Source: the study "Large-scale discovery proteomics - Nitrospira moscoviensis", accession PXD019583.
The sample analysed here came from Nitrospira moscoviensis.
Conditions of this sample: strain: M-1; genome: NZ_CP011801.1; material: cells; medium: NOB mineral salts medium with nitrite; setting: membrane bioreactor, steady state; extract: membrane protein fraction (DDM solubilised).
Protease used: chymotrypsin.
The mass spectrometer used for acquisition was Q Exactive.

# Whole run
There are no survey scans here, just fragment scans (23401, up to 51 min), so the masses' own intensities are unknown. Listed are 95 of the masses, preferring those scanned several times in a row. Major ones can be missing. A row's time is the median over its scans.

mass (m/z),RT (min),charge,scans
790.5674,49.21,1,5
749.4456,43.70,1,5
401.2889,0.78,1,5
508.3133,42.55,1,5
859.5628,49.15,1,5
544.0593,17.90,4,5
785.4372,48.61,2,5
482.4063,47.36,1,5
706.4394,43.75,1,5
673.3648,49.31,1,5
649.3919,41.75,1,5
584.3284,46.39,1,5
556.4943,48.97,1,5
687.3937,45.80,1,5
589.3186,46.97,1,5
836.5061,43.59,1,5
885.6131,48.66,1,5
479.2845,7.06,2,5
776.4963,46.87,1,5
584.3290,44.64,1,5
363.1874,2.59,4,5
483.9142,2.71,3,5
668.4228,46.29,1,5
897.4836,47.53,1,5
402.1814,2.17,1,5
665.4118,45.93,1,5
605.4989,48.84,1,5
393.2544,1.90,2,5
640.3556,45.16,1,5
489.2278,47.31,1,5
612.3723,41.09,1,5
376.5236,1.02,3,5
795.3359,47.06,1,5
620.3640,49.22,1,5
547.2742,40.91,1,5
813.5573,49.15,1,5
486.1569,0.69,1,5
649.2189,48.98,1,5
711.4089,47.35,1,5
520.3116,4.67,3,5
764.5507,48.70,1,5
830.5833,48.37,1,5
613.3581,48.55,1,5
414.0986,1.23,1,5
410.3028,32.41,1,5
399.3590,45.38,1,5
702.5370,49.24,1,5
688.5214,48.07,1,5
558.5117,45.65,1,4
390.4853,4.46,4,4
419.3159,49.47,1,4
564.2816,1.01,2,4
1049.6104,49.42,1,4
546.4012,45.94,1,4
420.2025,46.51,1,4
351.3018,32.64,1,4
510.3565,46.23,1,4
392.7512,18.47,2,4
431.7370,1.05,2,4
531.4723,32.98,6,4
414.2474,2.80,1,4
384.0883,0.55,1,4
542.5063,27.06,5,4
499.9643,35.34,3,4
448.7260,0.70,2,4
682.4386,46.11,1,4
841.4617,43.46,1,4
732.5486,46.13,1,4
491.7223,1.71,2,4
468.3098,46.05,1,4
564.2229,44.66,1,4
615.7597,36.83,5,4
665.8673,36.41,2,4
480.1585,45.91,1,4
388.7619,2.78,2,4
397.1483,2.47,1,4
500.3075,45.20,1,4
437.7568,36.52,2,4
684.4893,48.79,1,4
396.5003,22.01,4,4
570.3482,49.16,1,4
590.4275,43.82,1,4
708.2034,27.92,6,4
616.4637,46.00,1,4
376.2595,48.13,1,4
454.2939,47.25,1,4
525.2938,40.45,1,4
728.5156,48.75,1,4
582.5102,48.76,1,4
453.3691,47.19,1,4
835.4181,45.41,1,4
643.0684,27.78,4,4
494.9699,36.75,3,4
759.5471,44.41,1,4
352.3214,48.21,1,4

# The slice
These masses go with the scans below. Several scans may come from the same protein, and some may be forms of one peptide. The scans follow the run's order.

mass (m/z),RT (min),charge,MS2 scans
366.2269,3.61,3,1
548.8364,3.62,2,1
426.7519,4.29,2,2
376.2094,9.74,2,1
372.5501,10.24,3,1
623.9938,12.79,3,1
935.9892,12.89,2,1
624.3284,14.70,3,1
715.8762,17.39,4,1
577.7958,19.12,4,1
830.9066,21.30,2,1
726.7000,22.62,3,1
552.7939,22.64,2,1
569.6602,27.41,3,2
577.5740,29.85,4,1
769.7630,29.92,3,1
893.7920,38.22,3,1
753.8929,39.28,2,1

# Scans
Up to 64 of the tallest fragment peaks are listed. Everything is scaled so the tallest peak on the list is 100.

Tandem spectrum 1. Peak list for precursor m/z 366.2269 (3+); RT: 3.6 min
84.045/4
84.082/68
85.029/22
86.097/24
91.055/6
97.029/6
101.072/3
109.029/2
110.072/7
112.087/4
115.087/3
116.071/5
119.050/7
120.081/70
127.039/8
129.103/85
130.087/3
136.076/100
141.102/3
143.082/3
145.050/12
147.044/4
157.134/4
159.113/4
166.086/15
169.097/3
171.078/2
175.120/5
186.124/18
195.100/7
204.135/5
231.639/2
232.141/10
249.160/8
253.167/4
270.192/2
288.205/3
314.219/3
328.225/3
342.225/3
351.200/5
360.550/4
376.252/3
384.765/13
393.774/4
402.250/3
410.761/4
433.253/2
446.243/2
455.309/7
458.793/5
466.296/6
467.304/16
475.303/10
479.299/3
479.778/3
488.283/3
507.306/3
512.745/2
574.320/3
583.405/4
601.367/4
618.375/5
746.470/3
First choice: YLRGKKGKF
Posterior probability: 99%
Source protein: Large ribosomal subunit protein bL19 (rplS, A0A0K2GG95)
Assigned peaks:
ion	m/z
imm K-17	84.082
imm L/I	86.097
imm R-17	112.087
imm F	120.081
imm Y	136.076
y1	166.086
internal-GK	186.124
y4-17^2	231.639
a2	249.160
internal-LR	270.192
internal-GKK	314.219
internal-RGK	342.225
y3	351.200
p-17^3	360.550
b7^2	402.250
y7^2	410.761
b3	433.253
internal-LRGK	455.309
y8-17^2	458.793
b8^2	466.296
y8^2	467.304
y4	479.299
b5	618.375
b6	746.470

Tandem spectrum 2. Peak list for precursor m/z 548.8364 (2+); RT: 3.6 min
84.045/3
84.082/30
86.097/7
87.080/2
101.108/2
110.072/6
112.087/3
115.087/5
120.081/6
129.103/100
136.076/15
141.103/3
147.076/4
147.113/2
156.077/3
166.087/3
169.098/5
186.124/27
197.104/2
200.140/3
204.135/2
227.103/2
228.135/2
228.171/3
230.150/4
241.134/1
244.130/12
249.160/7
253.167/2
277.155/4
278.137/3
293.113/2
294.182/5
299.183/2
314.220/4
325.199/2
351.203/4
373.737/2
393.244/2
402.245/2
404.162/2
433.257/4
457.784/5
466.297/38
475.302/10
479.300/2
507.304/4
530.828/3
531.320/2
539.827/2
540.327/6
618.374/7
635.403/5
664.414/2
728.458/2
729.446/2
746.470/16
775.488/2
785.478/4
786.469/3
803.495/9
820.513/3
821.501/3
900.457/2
The same neutral mass as scan 1, at another charge and at about the same time. The peaks in common include that scan's b3, b5, b6, b7^2, b8^2, y1, y3 and y4.
First choice: YLRGKKGKF
Posterior probability: 99%
Source protein: Large ribosomal subunit protein bL19 (rplS, A0A0K2GG95)
Assigned peaks:
ion	m/z
imm K-17	84.082
imm L/I	86.097
imm K	101.108
imm R-17	112.087
imm F	120.081
imm Y	136.076
y1	166.087
a2	249.160
b2	277.155
y2	294.182
internal-GKK	314.220
y3	351.203
b6^2	373.737
b7-18^2	393.244
b7^2	402.245
b3	433.257
b8-17^2	457.784
b8^2	466.297
y4	479.300
p-18^2	539.827
p-17^2	540.327
b5	618.374
y6	664.414
b6-18	728.458
b6-17	729.446
b6	746.470
b7-18	785.478
b7-17	786.469
b7	803.495
y7	820.513

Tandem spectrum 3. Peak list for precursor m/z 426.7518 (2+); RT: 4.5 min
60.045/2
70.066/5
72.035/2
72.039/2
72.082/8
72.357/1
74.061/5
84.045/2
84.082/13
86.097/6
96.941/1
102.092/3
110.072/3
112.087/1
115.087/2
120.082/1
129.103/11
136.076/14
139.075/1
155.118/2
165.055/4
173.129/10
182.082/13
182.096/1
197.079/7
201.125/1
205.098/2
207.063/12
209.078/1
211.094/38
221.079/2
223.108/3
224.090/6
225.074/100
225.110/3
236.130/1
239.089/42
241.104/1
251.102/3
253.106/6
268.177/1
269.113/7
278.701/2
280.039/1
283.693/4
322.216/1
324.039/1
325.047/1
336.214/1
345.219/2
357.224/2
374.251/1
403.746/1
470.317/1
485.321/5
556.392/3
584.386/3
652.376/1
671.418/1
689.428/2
First choice: TVRKVSY
Posterior probability: 99%
Source protein: Large ribosomal subunit protein bL19 (rplS, A0A0K2GG95)
Assigned peaks:
ion	m/z
imm S	60.045
imm V	72.082
a1	74.061
imm K-17	84.082
imm R-17	112.087
imm Y	136.076
a2	173.129
y1	182.082
b2	201.125
y2-18	251.102
y2	269.113
b5-18^2	283.693
b6^2	336.214
b3	357.224
b4	485.321
a5	556.392
b5	584.386
y5	652.376
b6	671.418

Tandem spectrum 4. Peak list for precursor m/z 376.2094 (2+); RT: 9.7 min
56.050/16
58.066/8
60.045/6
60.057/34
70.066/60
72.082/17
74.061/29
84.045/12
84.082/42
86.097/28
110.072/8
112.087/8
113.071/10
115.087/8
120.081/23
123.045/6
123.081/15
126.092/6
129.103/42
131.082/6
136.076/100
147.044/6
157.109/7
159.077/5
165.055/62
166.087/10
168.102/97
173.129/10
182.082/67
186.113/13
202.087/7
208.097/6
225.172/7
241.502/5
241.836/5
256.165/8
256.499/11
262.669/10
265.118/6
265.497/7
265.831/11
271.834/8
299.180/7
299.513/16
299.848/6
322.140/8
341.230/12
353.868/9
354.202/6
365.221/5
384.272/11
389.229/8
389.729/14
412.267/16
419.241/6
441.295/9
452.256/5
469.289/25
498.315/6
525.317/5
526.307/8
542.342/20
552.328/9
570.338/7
First choice: RLAAGTY
Posterior probability: 80%
Other contenders: anything else - 20%
Source protein: CBM20 domain-containing protein (NITMOv2_3879, A0A0K2GH50), if the peptide is right
Assigned peaks:
ion	m/z
imm T	74.061
imm L/I	86.097
imm R-17	112.087
imm Y	136.076
y1	182.082
internal-LAA	256.165
y2-18	265.118
y3-18	322.140
b3	341.230
a4	384.272
b4	412.267
a5	441.295
b5	469.289
a6	542.342
b6-18	552.328
b6	570.338

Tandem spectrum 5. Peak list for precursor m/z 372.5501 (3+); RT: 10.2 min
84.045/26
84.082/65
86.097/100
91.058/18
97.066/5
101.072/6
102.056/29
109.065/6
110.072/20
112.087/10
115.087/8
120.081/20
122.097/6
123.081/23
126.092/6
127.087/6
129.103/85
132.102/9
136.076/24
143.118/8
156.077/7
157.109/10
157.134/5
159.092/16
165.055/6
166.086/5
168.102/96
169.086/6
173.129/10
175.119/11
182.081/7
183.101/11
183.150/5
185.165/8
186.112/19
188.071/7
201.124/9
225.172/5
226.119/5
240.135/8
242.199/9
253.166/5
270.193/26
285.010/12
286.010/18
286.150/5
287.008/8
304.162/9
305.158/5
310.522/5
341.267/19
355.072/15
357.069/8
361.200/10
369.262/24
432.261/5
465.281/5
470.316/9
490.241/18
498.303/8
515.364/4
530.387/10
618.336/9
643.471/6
First choice: RLVEKERW
Posterior probability: 95%
Source protein: Glycine--tRNA ligase beta subunit (glyS, A0A0K2GG37)
Assigned peaks:
ion	m/z
imm E-18	84.045
imm K-17	84.082
imm L/I	86.097
imm E	102.056
imm R-17	112.087
b2-17^2	127.087
imm W	159.092
a2	242.199
b2-17	253.166
b2	270.193
a3	341.267
y2	361.200
b3	369.262
y3	490.241
b4	498.303
y4	618.336

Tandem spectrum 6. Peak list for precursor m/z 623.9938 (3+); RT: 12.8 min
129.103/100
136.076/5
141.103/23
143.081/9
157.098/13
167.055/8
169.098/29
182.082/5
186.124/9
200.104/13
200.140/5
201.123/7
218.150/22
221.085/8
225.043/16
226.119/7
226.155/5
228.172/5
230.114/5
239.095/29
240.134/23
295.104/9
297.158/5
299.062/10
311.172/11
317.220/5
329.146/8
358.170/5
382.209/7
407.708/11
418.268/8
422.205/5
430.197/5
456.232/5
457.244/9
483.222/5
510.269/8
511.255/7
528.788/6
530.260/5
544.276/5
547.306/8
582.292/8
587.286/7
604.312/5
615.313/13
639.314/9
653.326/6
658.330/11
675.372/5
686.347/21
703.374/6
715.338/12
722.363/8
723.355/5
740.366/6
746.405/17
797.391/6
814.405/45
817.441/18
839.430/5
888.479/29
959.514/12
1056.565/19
First choice: VGDGKSAAQPAAAAQETVKA
Posterior probability: 99%
Source protein: Large ribosomal subunit protein bL19 (rplS, A0A0K2GG95)
Assigned peaks:
ion	m/z
a2	129.103
internal-PA-28	141.103
internal-AA	143.081
b2	157.098
internal-PA	169.098
internal-GK	186.124
internal-AQ	200.104
y2-18	200.140
y2-17	201.123
y2	218.150
internal-QP	226.119
internal-VK	228.172
internal-SAA	230.114
internal-PAA	240.134
internal-AQP	297.158
internal-PAAA	311.172
y3	317.220
b4	329.146
internal-GDGK	358.170
internal-PAAAA	382.209
b9^2	407.708
y4	418.268
internal-AQET	430.197
b10^2	456.232
b5	457.244
internal-PAAAAQ	510.269
y11^2	528.788
b6	544.276
y5	547.306
b7	615.313
b15-18^2	653.326
y6	675.372
b8	686.347
y7	746.405
b9-17	797.391
b9	814.405
y8	817.441
y9	888.479
y10	959.514
y11	1056.565

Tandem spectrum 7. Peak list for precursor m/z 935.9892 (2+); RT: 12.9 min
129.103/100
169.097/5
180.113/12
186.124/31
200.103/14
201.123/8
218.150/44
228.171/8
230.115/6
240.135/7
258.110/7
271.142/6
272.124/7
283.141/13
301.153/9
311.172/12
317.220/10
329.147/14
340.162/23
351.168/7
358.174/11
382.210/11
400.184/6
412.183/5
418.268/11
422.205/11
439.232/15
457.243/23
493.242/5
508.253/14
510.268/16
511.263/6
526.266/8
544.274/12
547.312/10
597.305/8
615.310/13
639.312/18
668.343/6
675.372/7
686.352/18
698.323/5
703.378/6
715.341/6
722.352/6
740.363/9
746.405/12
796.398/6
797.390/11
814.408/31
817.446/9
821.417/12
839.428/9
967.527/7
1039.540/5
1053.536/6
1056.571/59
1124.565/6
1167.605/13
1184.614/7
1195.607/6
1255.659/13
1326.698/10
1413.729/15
First choice: VGDGKSAAQPAAAAQETVKA with an M+1 precursor
Posterior probability: 99%
Source protein: Large ribosomal subunit protein bL19 (rplS, A0A0K2GG95)
Assigned peaks:
ion	m/z
a2	129.103
internal-PA	169.097
internal-GK	186.124
internal-AQ	200.103
y2-17	201.123
y2	218.150
internal-VK	228.171
internal-SAA	230.115
internal-PAA	240.135
internal-QE	258.110
internal-AAQ	271.142
b3	272.124
a4	301.153
internal-PAAA	311.172
y3	317.220
b4	329.147
internal-GDGK	358.174
internal-PAAAA	382.210
internal-AAQE	400.184
y4	418.268
b5-18	439.232
b5	457.243
internal-PAAAAQ	510.268
b6-18	526.266
b6	544.274
y5	547.312
b7-18	597.305
b7	615.310
b8-18	668.343
y6	675.372
b8	686.352
y7	746.405
b9-18	796.398
b9-17	797.390
b9	814.408
y8	817.446
y11-17	1039.540
b12	1053.536
y11	1056.571
b13	1124.565
y12-17	1167.605
b14	1195.607
y13	1255.659
y14	1326.698
y15	1413.729

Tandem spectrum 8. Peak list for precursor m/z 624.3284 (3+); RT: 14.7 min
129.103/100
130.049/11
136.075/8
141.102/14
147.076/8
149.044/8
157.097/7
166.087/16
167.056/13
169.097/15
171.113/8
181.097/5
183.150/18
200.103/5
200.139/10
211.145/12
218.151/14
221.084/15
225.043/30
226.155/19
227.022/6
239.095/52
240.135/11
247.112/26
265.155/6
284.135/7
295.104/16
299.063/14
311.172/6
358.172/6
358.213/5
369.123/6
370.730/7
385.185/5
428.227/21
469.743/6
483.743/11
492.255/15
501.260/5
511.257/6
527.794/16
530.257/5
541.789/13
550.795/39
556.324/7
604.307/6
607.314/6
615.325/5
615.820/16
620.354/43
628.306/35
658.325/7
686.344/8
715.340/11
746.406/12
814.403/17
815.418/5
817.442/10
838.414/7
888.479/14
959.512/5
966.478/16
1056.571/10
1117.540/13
First choice: VGDGKSAAQPAAAAQETVKA with an M+1 precursor
Posterior probability: 90%
Source protein: Large ribosomal subunit protein bL19 (rplS, A0A0K2GG95)
Assigned peaks:
ion	m/z
a2	129.103
b2	157.097
y2-18	200.139
y2	218.151
internal-PAA	240.135
y5-18^2	265.155
internal-PAAA	311.172
internal-GDGK	358.172
b8	686.344
y7	746.406
b9	814.403
y8	817.442
y9	888.479
y10	959.512
y11	1056.571

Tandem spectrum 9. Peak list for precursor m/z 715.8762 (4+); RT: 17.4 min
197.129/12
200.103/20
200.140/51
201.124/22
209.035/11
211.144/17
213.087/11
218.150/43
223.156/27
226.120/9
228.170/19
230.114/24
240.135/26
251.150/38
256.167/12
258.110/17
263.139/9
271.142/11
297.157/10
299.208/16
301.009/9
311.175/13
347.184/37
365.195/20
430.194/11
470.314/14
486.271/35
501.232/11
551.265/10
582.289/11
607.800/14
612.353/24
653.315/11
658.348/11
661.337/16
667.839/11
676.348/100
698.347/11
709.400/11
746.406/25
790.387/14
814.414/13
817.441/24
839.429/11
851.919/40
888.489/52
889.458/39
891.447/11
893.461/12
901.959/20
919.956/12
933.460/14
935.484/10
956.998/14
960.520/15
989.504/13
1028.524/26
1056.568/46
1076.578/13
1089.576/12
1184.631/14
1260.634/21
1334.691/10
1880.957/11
First choice: AKVEEREFVGDGKSAAQPAAAAQETVKA with an M+2 precursor
Posterior probability: 90%
Source protein: Large ribosomal subunit protein bL19 (rplS, A0A0K2GG95)
Assigned peaks:
ion	m/z
b2	200.140
y2-17	201.124
y2	218.150
internal-SAA	230.114
internal-PAA	240.135
internal-AAQ	271.142
internal-AQP	297.157
b3	299.208
internal-PAAA	311.175
y7-17^2	365.195
internal-AQET	430.194
y6-17	658.348
y7	746.406
b24^3	814.414
y8	817.441
y9	888.489
b17^2	901.959
y20^2	935.484
b8	989.504
y11	1056.568
y12	1184.631
b11	1260.634

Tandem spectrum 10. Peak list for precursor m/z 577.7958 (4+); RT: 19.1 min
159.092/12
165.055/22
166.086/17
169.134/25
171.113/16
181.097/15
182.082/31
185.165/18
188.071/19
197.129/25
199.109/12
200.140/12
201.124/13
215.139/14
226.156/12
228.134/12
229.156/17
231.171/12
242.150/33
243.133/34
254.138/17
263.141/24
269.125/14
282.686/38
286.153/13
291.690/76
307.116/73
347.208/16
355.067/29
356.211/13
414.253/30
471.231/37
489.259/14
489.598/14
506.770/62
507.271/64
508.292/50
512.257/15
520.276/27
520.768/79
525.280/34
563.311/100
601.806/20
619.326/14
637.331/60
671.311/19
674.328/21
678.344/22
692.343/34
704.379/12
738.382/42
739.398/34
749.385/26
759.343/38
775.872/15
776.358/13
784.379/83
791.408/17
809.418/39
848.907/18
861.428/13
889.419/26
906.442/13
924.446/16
First choice: ERKPVEPDRFQDATEGRLY with an M+2 precursor
Posterior probability: 99%
Source protein: Glycine--tRNA ligase beta subunit (glyS, A0A0K2GG37)
Assigned peaks:
ion	m/z
y1	182.082
b2-17	269.125
b2	286.153
b3	414.253
y4	508.292
y5-18	619.326
y5	637.331
y11^2	678.344
y6	738.382
b6	739.398
b12^2	749.385
internal-PDRFQD	759.343
y13-17^2	775.872
y13^2	784.379
y7-18	791.408
y7	809.418
y14^2	848.907
y15-18^2	889.419
y8-18	906.442
y8	924.446

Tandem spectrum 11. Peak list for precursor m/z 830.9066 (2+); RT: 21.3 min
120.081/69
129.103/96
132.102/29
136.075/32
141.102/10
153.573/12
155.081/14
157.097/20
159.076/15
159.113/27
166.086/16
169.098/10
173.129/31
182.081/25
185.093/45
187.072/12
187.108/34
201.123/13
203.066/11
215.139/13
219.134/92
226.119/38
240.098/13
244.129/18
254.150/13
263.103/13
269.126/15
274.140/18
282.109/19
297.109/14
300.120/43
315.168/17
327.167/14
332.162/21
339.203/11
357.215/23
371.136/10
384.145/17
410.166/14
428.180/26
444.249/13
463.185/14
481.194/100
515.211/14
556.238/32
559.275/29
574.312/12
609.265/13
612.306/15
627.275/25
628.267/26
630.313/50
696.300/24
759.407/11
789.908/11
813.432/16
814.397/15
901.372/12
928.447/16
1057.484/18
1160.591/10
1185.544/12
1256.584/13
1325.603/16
First choice: DKISDAPSGGEQASVSL
Posterior probability: 99%
Source protein: Signal peptidase I (lepB, A0A0K2GFH6)
Assigned peaks:
ion	m/z
y1	132.102
y2-18	201.123
y2	219.134
b2-18	226.119
b2	244.129
internal-SVS	274.140
b3-18	339.203
b3	357.215
internal-PSGGE	428.180
b4	444.249
internal-PSGGEQ	556.238
b5	559.275
b6-18	612.306
b6	630.313
b8	814.397
b10	928.447
b11	1057.484
b12	1185.544
b13	1256.584
b14-18	1325.603

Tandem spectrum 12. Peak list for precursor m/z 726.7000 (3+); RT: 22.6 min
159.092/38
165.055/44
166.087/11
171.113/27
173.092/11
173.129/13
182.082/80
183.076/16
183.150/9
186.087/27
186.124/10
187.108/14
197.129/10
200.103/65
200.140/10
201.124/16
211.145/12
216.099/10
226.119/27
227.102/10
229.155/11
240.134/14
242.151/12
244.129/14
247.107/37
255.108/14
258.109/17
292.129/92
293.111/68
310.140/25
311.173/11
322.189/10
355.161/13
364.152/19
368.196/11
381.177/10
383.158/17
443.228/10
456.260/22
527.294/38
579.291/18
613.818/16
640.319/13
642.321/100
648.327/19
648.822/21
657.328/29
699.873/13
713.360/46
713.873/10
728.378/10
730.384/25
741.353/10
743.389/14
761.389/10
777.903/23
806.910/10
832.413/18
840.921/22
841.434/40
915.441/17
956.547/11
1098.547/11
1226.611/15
First choice: GRELADAKQEGASLQGSVAQY
Posterior probability: 99%
Source protein: Uncharacterized protein (NITMOv2_2039, A0A0K2GBX7)
Assigned peaks:
ion	m/z
y1	182.082
internal-GAS	216.099
internal-GSV-18	226.119
internal-GSV	244.129
internal-ADA	258.109
y2-18	292.129
y2-17	293.111
y2	310.140
y3-17	364.152
y3	381.177
internal-DAKQ	443.228
b4	456.260
b5	527.294
b12^2	613.818
b6	642.321
b13-18^2	648.327
b13-17^2	648.822
b13^2	657.328
b7	713.360
b14^2	713.873
b15^2	777.903
b17-18^2	840.921
b10	1098.547
b12	1226.611

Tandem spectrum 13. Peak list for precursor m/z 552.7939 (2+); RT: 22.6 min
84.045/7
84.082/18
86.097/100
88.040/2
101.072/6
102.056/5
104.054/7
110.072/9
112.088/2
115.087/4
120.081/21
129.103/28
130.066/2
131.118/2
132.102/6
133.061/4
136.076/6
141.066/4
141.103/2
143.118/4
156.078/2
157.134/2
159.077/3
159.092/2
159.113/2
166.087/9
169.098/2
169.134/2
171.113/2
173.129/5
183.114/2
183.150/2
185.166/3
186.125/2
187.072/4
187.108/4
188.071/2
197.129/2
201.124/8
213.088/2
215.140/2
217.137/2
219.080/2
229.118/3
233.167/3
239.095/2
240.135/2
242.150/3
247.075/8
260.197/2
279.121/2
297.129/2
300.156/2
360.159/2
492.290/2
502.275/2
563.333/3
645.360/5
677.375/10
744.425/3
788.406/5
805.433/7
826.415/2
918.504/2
First choice: ADIQNARGLF
Posterior probability: 98%
Source protein: Probable endolytic peptidoglycan transglycosylase RlpA (rlpA, A0A0K2GDM7)
Assigned peaks:
ion	m/z
imm Q-17	84.045
imm L/I	86.097
imm D	88.040
imm Q	101.072
imm R-17	112.088
imm F	120.081
internal-GL-28	143.118
a2	159.077
y1	166.087
internal-GL	171.113
b2	187.072
internal-DI-28	201.124
internal-DI	229.118
internal-IQ	242.150
b3	300.156
y4	492.290
y5	563.333
y6	677.375
y7-17	788.406
y7	805.433
b8	826.415
y8	918.504

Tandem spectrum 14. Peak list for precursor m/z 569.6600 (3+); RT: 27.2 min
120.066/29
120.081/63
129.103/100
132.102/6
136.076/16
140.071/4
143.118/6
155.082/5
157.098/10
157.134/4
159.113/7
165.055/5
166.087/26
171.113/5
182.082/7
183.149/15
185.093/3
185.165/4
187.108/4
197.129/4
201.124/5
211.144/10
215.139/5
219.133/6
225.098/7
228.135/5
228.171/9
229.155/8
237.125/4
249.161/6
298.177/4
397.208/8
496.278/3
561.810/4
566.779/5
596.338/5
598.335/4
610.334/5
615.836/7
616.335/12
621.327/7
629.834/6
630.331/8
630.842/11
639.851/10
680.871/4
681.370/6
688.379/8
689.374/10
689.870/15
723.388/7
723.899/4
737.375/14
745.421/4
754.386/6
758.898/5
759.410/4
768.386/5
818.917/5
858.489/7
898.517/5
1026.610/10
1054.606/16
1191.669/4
First choice: GVGVERIFPVHSPIVT
Posterior probability: 99%
Source protein: Large ribosomal subunit protein bL19 (rplS, A0A0K2GG95)
Assigned peaks:
ion	m/z
y1	120.066
imm F	120.081
a2	129.103
b2	157.098
internal-PI-28	183.149
internal-SP	185.093
internal-PV	197.129
y2-18	201.124
internal-PI	211.144
y2	219.133
internal-HS	225.098
internal-SPI	298.177
b11^2	596.338
b6	598.335
b12-18^2	630.842
b12^2	639.851
b13^2	688.379
y12-17^2	689.374
y12-17^2 M+1	689.870
b8	858.489
a10	1026.610
b10	1054.606
b11	1191.669

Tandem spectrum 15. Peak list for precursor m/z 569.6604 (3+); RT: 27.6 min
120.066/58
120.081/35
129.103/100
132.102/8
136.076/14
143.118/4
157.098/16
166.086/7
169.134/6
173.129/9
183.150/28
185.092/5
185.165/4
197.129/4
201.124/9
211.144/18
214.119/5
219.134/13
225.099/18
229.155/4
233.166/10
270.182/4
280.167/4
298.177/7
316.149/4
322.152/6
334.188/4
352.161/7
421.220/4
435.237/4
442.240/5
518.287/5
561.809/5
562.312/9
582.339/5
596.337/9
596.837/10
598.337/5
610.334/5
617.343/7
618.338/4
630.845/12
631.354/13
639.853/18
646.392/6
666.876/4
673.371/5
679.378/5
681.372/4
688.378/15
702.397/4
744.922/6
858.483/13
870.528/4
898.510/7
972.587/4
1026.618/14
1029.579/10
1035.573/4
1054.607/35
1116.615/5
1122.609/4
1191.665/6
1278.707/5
Same precursor as scan 14 and at about the same time. Shared peaks include that scan's b8, b10, b11, b11^2, b12^2, b13^2, y1 and y2.
First choice: GVGVERIFPVHSPIVT
Posterior probability: 99%
Source protein: Large ribosomal subunit protein bL19 (rplS, A0A0K2GG95)
Assigned peaks:
ion	m/z
y1	120.066
imm F	120.081
a2	129.103
b2	157.098
internal-PV-28	169.134
internal-PI-28	183.150
internal-SP	185.092
internal-PV	197.129
y2-18	201.124
internal-PI	211.144
b3	214.119
y2	219.134
internal-HS	225.099
internal-SPI-18	280.167
internal-SPI	298.177
internal-HSP	322.152
internal-PVH	334.188
internal-PVHS	421.220
internal-HSPI	435.237
internal-GVER	442.240
b11^2	596.337
b11^2 M+1	596.837
b6	598.337
b12-18^2	630.845
internal-PVHSPI	631.354
b12^2	639.853
b13-18^2	679.378
b13^2	688.378
b14^2	744.922
b8	858.483
a10	1026.618
b10	1054.607
b11	1191.665
b12	1278.707

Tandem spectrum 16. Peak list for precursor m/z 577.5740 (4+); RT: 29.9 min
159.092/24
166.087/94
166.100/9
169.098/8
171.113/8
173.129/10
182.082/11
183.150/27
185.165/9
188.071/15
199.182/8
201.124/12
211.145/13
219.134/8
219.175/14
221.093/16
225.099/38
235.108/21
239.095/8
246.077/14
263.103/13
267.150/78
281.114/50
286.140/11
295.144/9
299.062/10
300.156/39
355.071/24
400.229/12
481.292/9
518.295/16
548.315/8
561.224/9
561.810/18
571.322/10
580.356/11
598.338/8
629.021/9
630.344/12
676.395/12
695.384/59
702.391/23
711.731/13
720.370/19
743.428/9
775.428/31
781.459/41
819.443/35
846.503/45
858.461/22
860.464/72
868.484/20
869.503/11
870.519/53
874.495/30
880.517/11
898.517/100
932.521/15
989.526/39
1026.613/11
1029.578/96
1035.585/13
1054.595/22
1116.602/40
Against scan 15, the neutral mass is about 600.31 Da heavier. Recurring here: that scan's b6 and b10. Shifted by that mass: scan 15's y1 to 720.370 (y6 here), y2 to 819.443 (y7 here).
First choice: GVGVERIFPVHSPIVTRVDVM
Posterior probability: 85%
Other contenders: anything else - 15%
Source protein: Large ribosomal subunit protein bL19 (rplS, A0A0K2GG95)
Assigned peaks:
ion	m/z
b6	598.338
y6	720.370
y7	819.443
y8	932.521
y17-17^2	989.526
a10	1026.613
y9	1029.578
b10	1054.595
y10	1116.602

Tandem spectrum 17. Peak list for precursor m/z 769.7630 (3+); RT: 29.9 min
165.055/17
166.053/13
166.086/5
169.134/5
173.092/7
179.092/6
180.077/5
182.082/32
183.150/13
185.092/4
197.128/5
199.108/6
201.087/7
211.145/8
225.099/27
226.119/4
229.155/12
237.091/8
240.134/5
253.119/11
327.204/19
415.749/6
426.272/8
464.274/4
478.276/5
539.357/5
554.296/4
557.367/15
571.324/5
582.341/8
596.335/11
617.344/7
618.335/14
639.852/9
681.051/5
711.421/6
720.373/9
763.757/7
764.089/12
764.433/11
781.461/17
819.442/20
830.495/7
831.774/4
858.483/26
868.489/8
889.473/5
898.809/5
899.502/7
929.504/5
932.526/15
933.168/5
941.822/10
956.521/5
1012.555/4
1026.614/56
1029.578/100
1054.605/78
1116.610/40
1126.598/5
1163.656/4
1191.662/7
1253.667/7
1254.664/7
Same neutral mass as scan 16, in a different charge state and at about the same time. The peaks in common include scan 16's b10, y6, y7, y8, y9 and y10.
First choice: GVGVERIFPVHSPIVTRVDVM
Posterior probability: 90%
Source protein: Large ribosomal subunit protein bL19 (rplS, A0A0K2GG95)
Assigned peaks:
ion	m/z
internal-PV-28	169.134
internal-PI-28	183.150
internal-SP	185.092
internal-PV	197.128
internal-PI	211.145
internal-HS	225.099
b9^2	478.276
b11^2	596.335
y11-18^2	618.335
b12^2	639.852
b7	711.421
y6	720.373
p-18^3	763.757
p-17^3	764.089
y7	819.442
a8	830.495
b8	858.483
y8	932.526
y9-17	1012.555
a10	1026.614
y9	1029.578
b10	1054.605
y10	1116.610
b11	1191.662
y11	1253.667
y11 M+1	1254.664

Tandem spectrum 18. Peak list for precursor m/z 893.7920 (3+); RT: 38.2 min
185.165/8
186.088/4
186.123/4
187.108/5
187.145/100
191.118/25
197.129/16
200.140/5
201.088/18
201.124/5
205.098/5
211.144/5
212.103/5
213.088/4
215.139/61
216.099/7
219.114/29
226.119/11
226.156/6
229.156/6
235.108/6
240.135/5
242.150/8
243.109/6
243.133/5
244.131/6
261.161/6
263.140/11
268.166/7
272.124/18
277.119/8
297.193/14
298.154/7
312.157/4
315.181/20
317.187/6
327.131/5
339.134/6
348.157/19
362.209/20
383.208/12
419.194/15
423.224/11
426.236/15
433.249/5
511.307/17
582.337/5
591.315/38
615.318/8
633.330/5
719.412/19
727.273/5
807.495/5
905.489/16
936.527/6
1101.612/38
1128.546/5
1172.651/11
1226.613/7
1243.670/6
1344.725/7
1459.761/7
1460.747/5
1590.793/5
First choice: TLFAEAIQNTMDTAAPVWKPAKEF
Posterior probability: 99%
Source protein: Putative RsbT co-antagonist protein rsbRA (NITMOv2_2687, A0A0K2GE18)
Assigned peaks:
ion	m/z
a2	187.145
internal-FA-28	191.118
b2-18	197.129
internal-AK	200.140
internal-AE	201.088
b2	215.139
internal-NT	216.099
internal-FA	219.114
internal-TAA-18	226.119
internal-KP	226.156
internal-AAP	240.135
internal-IQ	242.150
internal-QN	243.109
internal-TAA	244.131
internal-LF	261.161
internal-APV	268.166
internal-AEA	272.124
y2-18	277.119
internal-KPA	297.193
internal-WK	315.181
internal-FAE	348.157
b3	362.209
internal-PVW	383.208
internal-FAEA	419.194
y3	423.224
internal-PAKE	426.236
b4	433.249
internal-PVWK	511.307
y5	591.315
b6-18	615.318
b6	633.330
y6	719.412
y7	905.489
y9	1101.612
y10	1172.651
y12	1344.725
y13	1459.761
y14	1590.793

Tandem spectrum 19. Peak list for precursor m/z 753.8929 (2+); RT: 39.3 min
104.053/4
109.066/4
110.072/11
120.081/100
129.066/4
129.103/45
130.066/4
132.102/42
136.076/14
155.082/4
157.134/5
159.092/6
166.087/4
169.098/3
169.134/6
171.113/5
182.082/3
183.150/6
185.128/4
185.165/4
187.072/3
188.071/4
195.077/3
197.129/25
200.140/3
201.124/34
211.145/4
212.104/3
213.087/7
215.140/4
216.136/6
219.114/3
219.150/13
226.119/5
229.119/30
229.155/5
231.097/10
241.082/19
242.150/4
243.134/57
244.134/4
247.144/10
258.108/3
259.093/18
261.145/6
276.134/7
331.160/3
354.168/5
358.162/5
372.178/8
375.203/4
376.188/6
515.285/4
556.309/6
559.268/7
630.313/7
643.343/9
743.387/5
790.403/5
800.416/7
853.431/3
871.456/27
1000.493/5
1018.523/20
First choice: DLSKDALGAFVEEL
Posterior probability: 99%
Source protein: Probable inorganic carbon transporter subunit DabA (dabA, A0A0K2GK39)
Assigned peaks:
ion	m/z
imm F	120.081
internal-GA	129.066
y1	132.102
internal-AL-28	157.134
internal-LG	171.113
internal-AL	185.128
internal-DA	187.072
a2	201.124
internal-SK	216.136
internal-AF	219.114
internal-FV-28	219.150
b2	229.119
internal-EE-28	231.097
internal-EE-18	241.082
internal-ALG	242.150
y2-18	243.134
internal-FV	247.144
internal-EE	259.093
y2	261.145
internal-GAF	276.134
internal-SKD	331.160
internal-VEE	358.162
y3-18	372.178
internal-GAFV	375.203
internal-FVE	376.188
b5	559.268
b6	630.313
b7	743.387
b8	800.416
b9	871.456
b10	1018.523

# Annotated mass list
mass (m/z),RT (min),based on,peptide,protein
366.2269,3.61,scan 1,YLRGKKGKF,rplS
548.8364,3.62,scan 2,YLRGKKGKF,rplS
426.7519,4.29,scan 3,TVRKVSY,rplS
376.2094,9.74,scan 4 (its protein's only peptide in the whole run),RLAAGTY (uncertain),"CBM20 domain-containing protein (A0A0K2GH50), if the peptide is right (rests on one peptide)"
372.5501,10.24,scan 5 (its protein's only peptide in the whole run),RLVEKERW,glyS (rests on one peptide)
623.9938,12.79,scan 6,VGDGKSAAQPAAAAQETVKA,rplS
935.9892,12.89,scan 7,VGDGKSAAQPAAAAQETVKA with an M+1 precursor,rplS
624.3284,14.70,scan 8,VGDGKSAAQPAAAAQETVKA with an M+1 precursor,rplS
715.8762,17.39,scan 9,AKVEEREFVGDGKSAAQPAAAAQETVKA with an M+2 precursor,rplS
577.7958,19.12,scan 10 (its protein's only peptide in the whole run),ERKPVEPDRFQDATEGRLY with an M+2 precursor,glyS (rests on one peptide)
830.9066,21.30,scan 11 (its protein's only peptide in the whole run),DKISDAPSGGEQASVSL,lepB (rests on one peptide)
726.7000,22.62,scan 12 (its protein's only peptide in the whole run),GRELADAKQEGASLQGSVAQY,Uncharacterized protein (A0A0K2GBX7) (rests on one peptide)
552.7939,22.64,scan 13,ADIQNARGLF,rlpA
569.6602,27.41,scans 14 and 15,GVGVERIFPVHSPIVT,rplS
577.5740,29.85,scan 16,GVGVERIFPVHSPIVTRVDVM,rplS
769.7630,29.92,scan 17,GVGVERIFPVHSPIVTRVDVM,rplS
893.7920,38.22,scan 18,TLFAEAIQNTMDTAAPVWKPAKEF,Putative RsbT co-antagonist protein rsbRA (A0A0K2GE18)
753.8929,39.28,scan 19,DLSKDALGAFVEEL,dabA

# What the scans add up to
- Scans 1, 2, 3, 6, 7, 8, 9, 14, 15, 16 and 17: 6 peptides of Large ribosomal subunit protein bL19 (rplS, A0A0K2GG95). These scans cover residues 59-86 and 98-134 of its 134 residues.
- Scans 5 and 10: 2 peptides of Glycine--tRNA ligase beta subunit (glyS, A0A0K2GG37). These scans cover residues 633-659 of its 736 residues.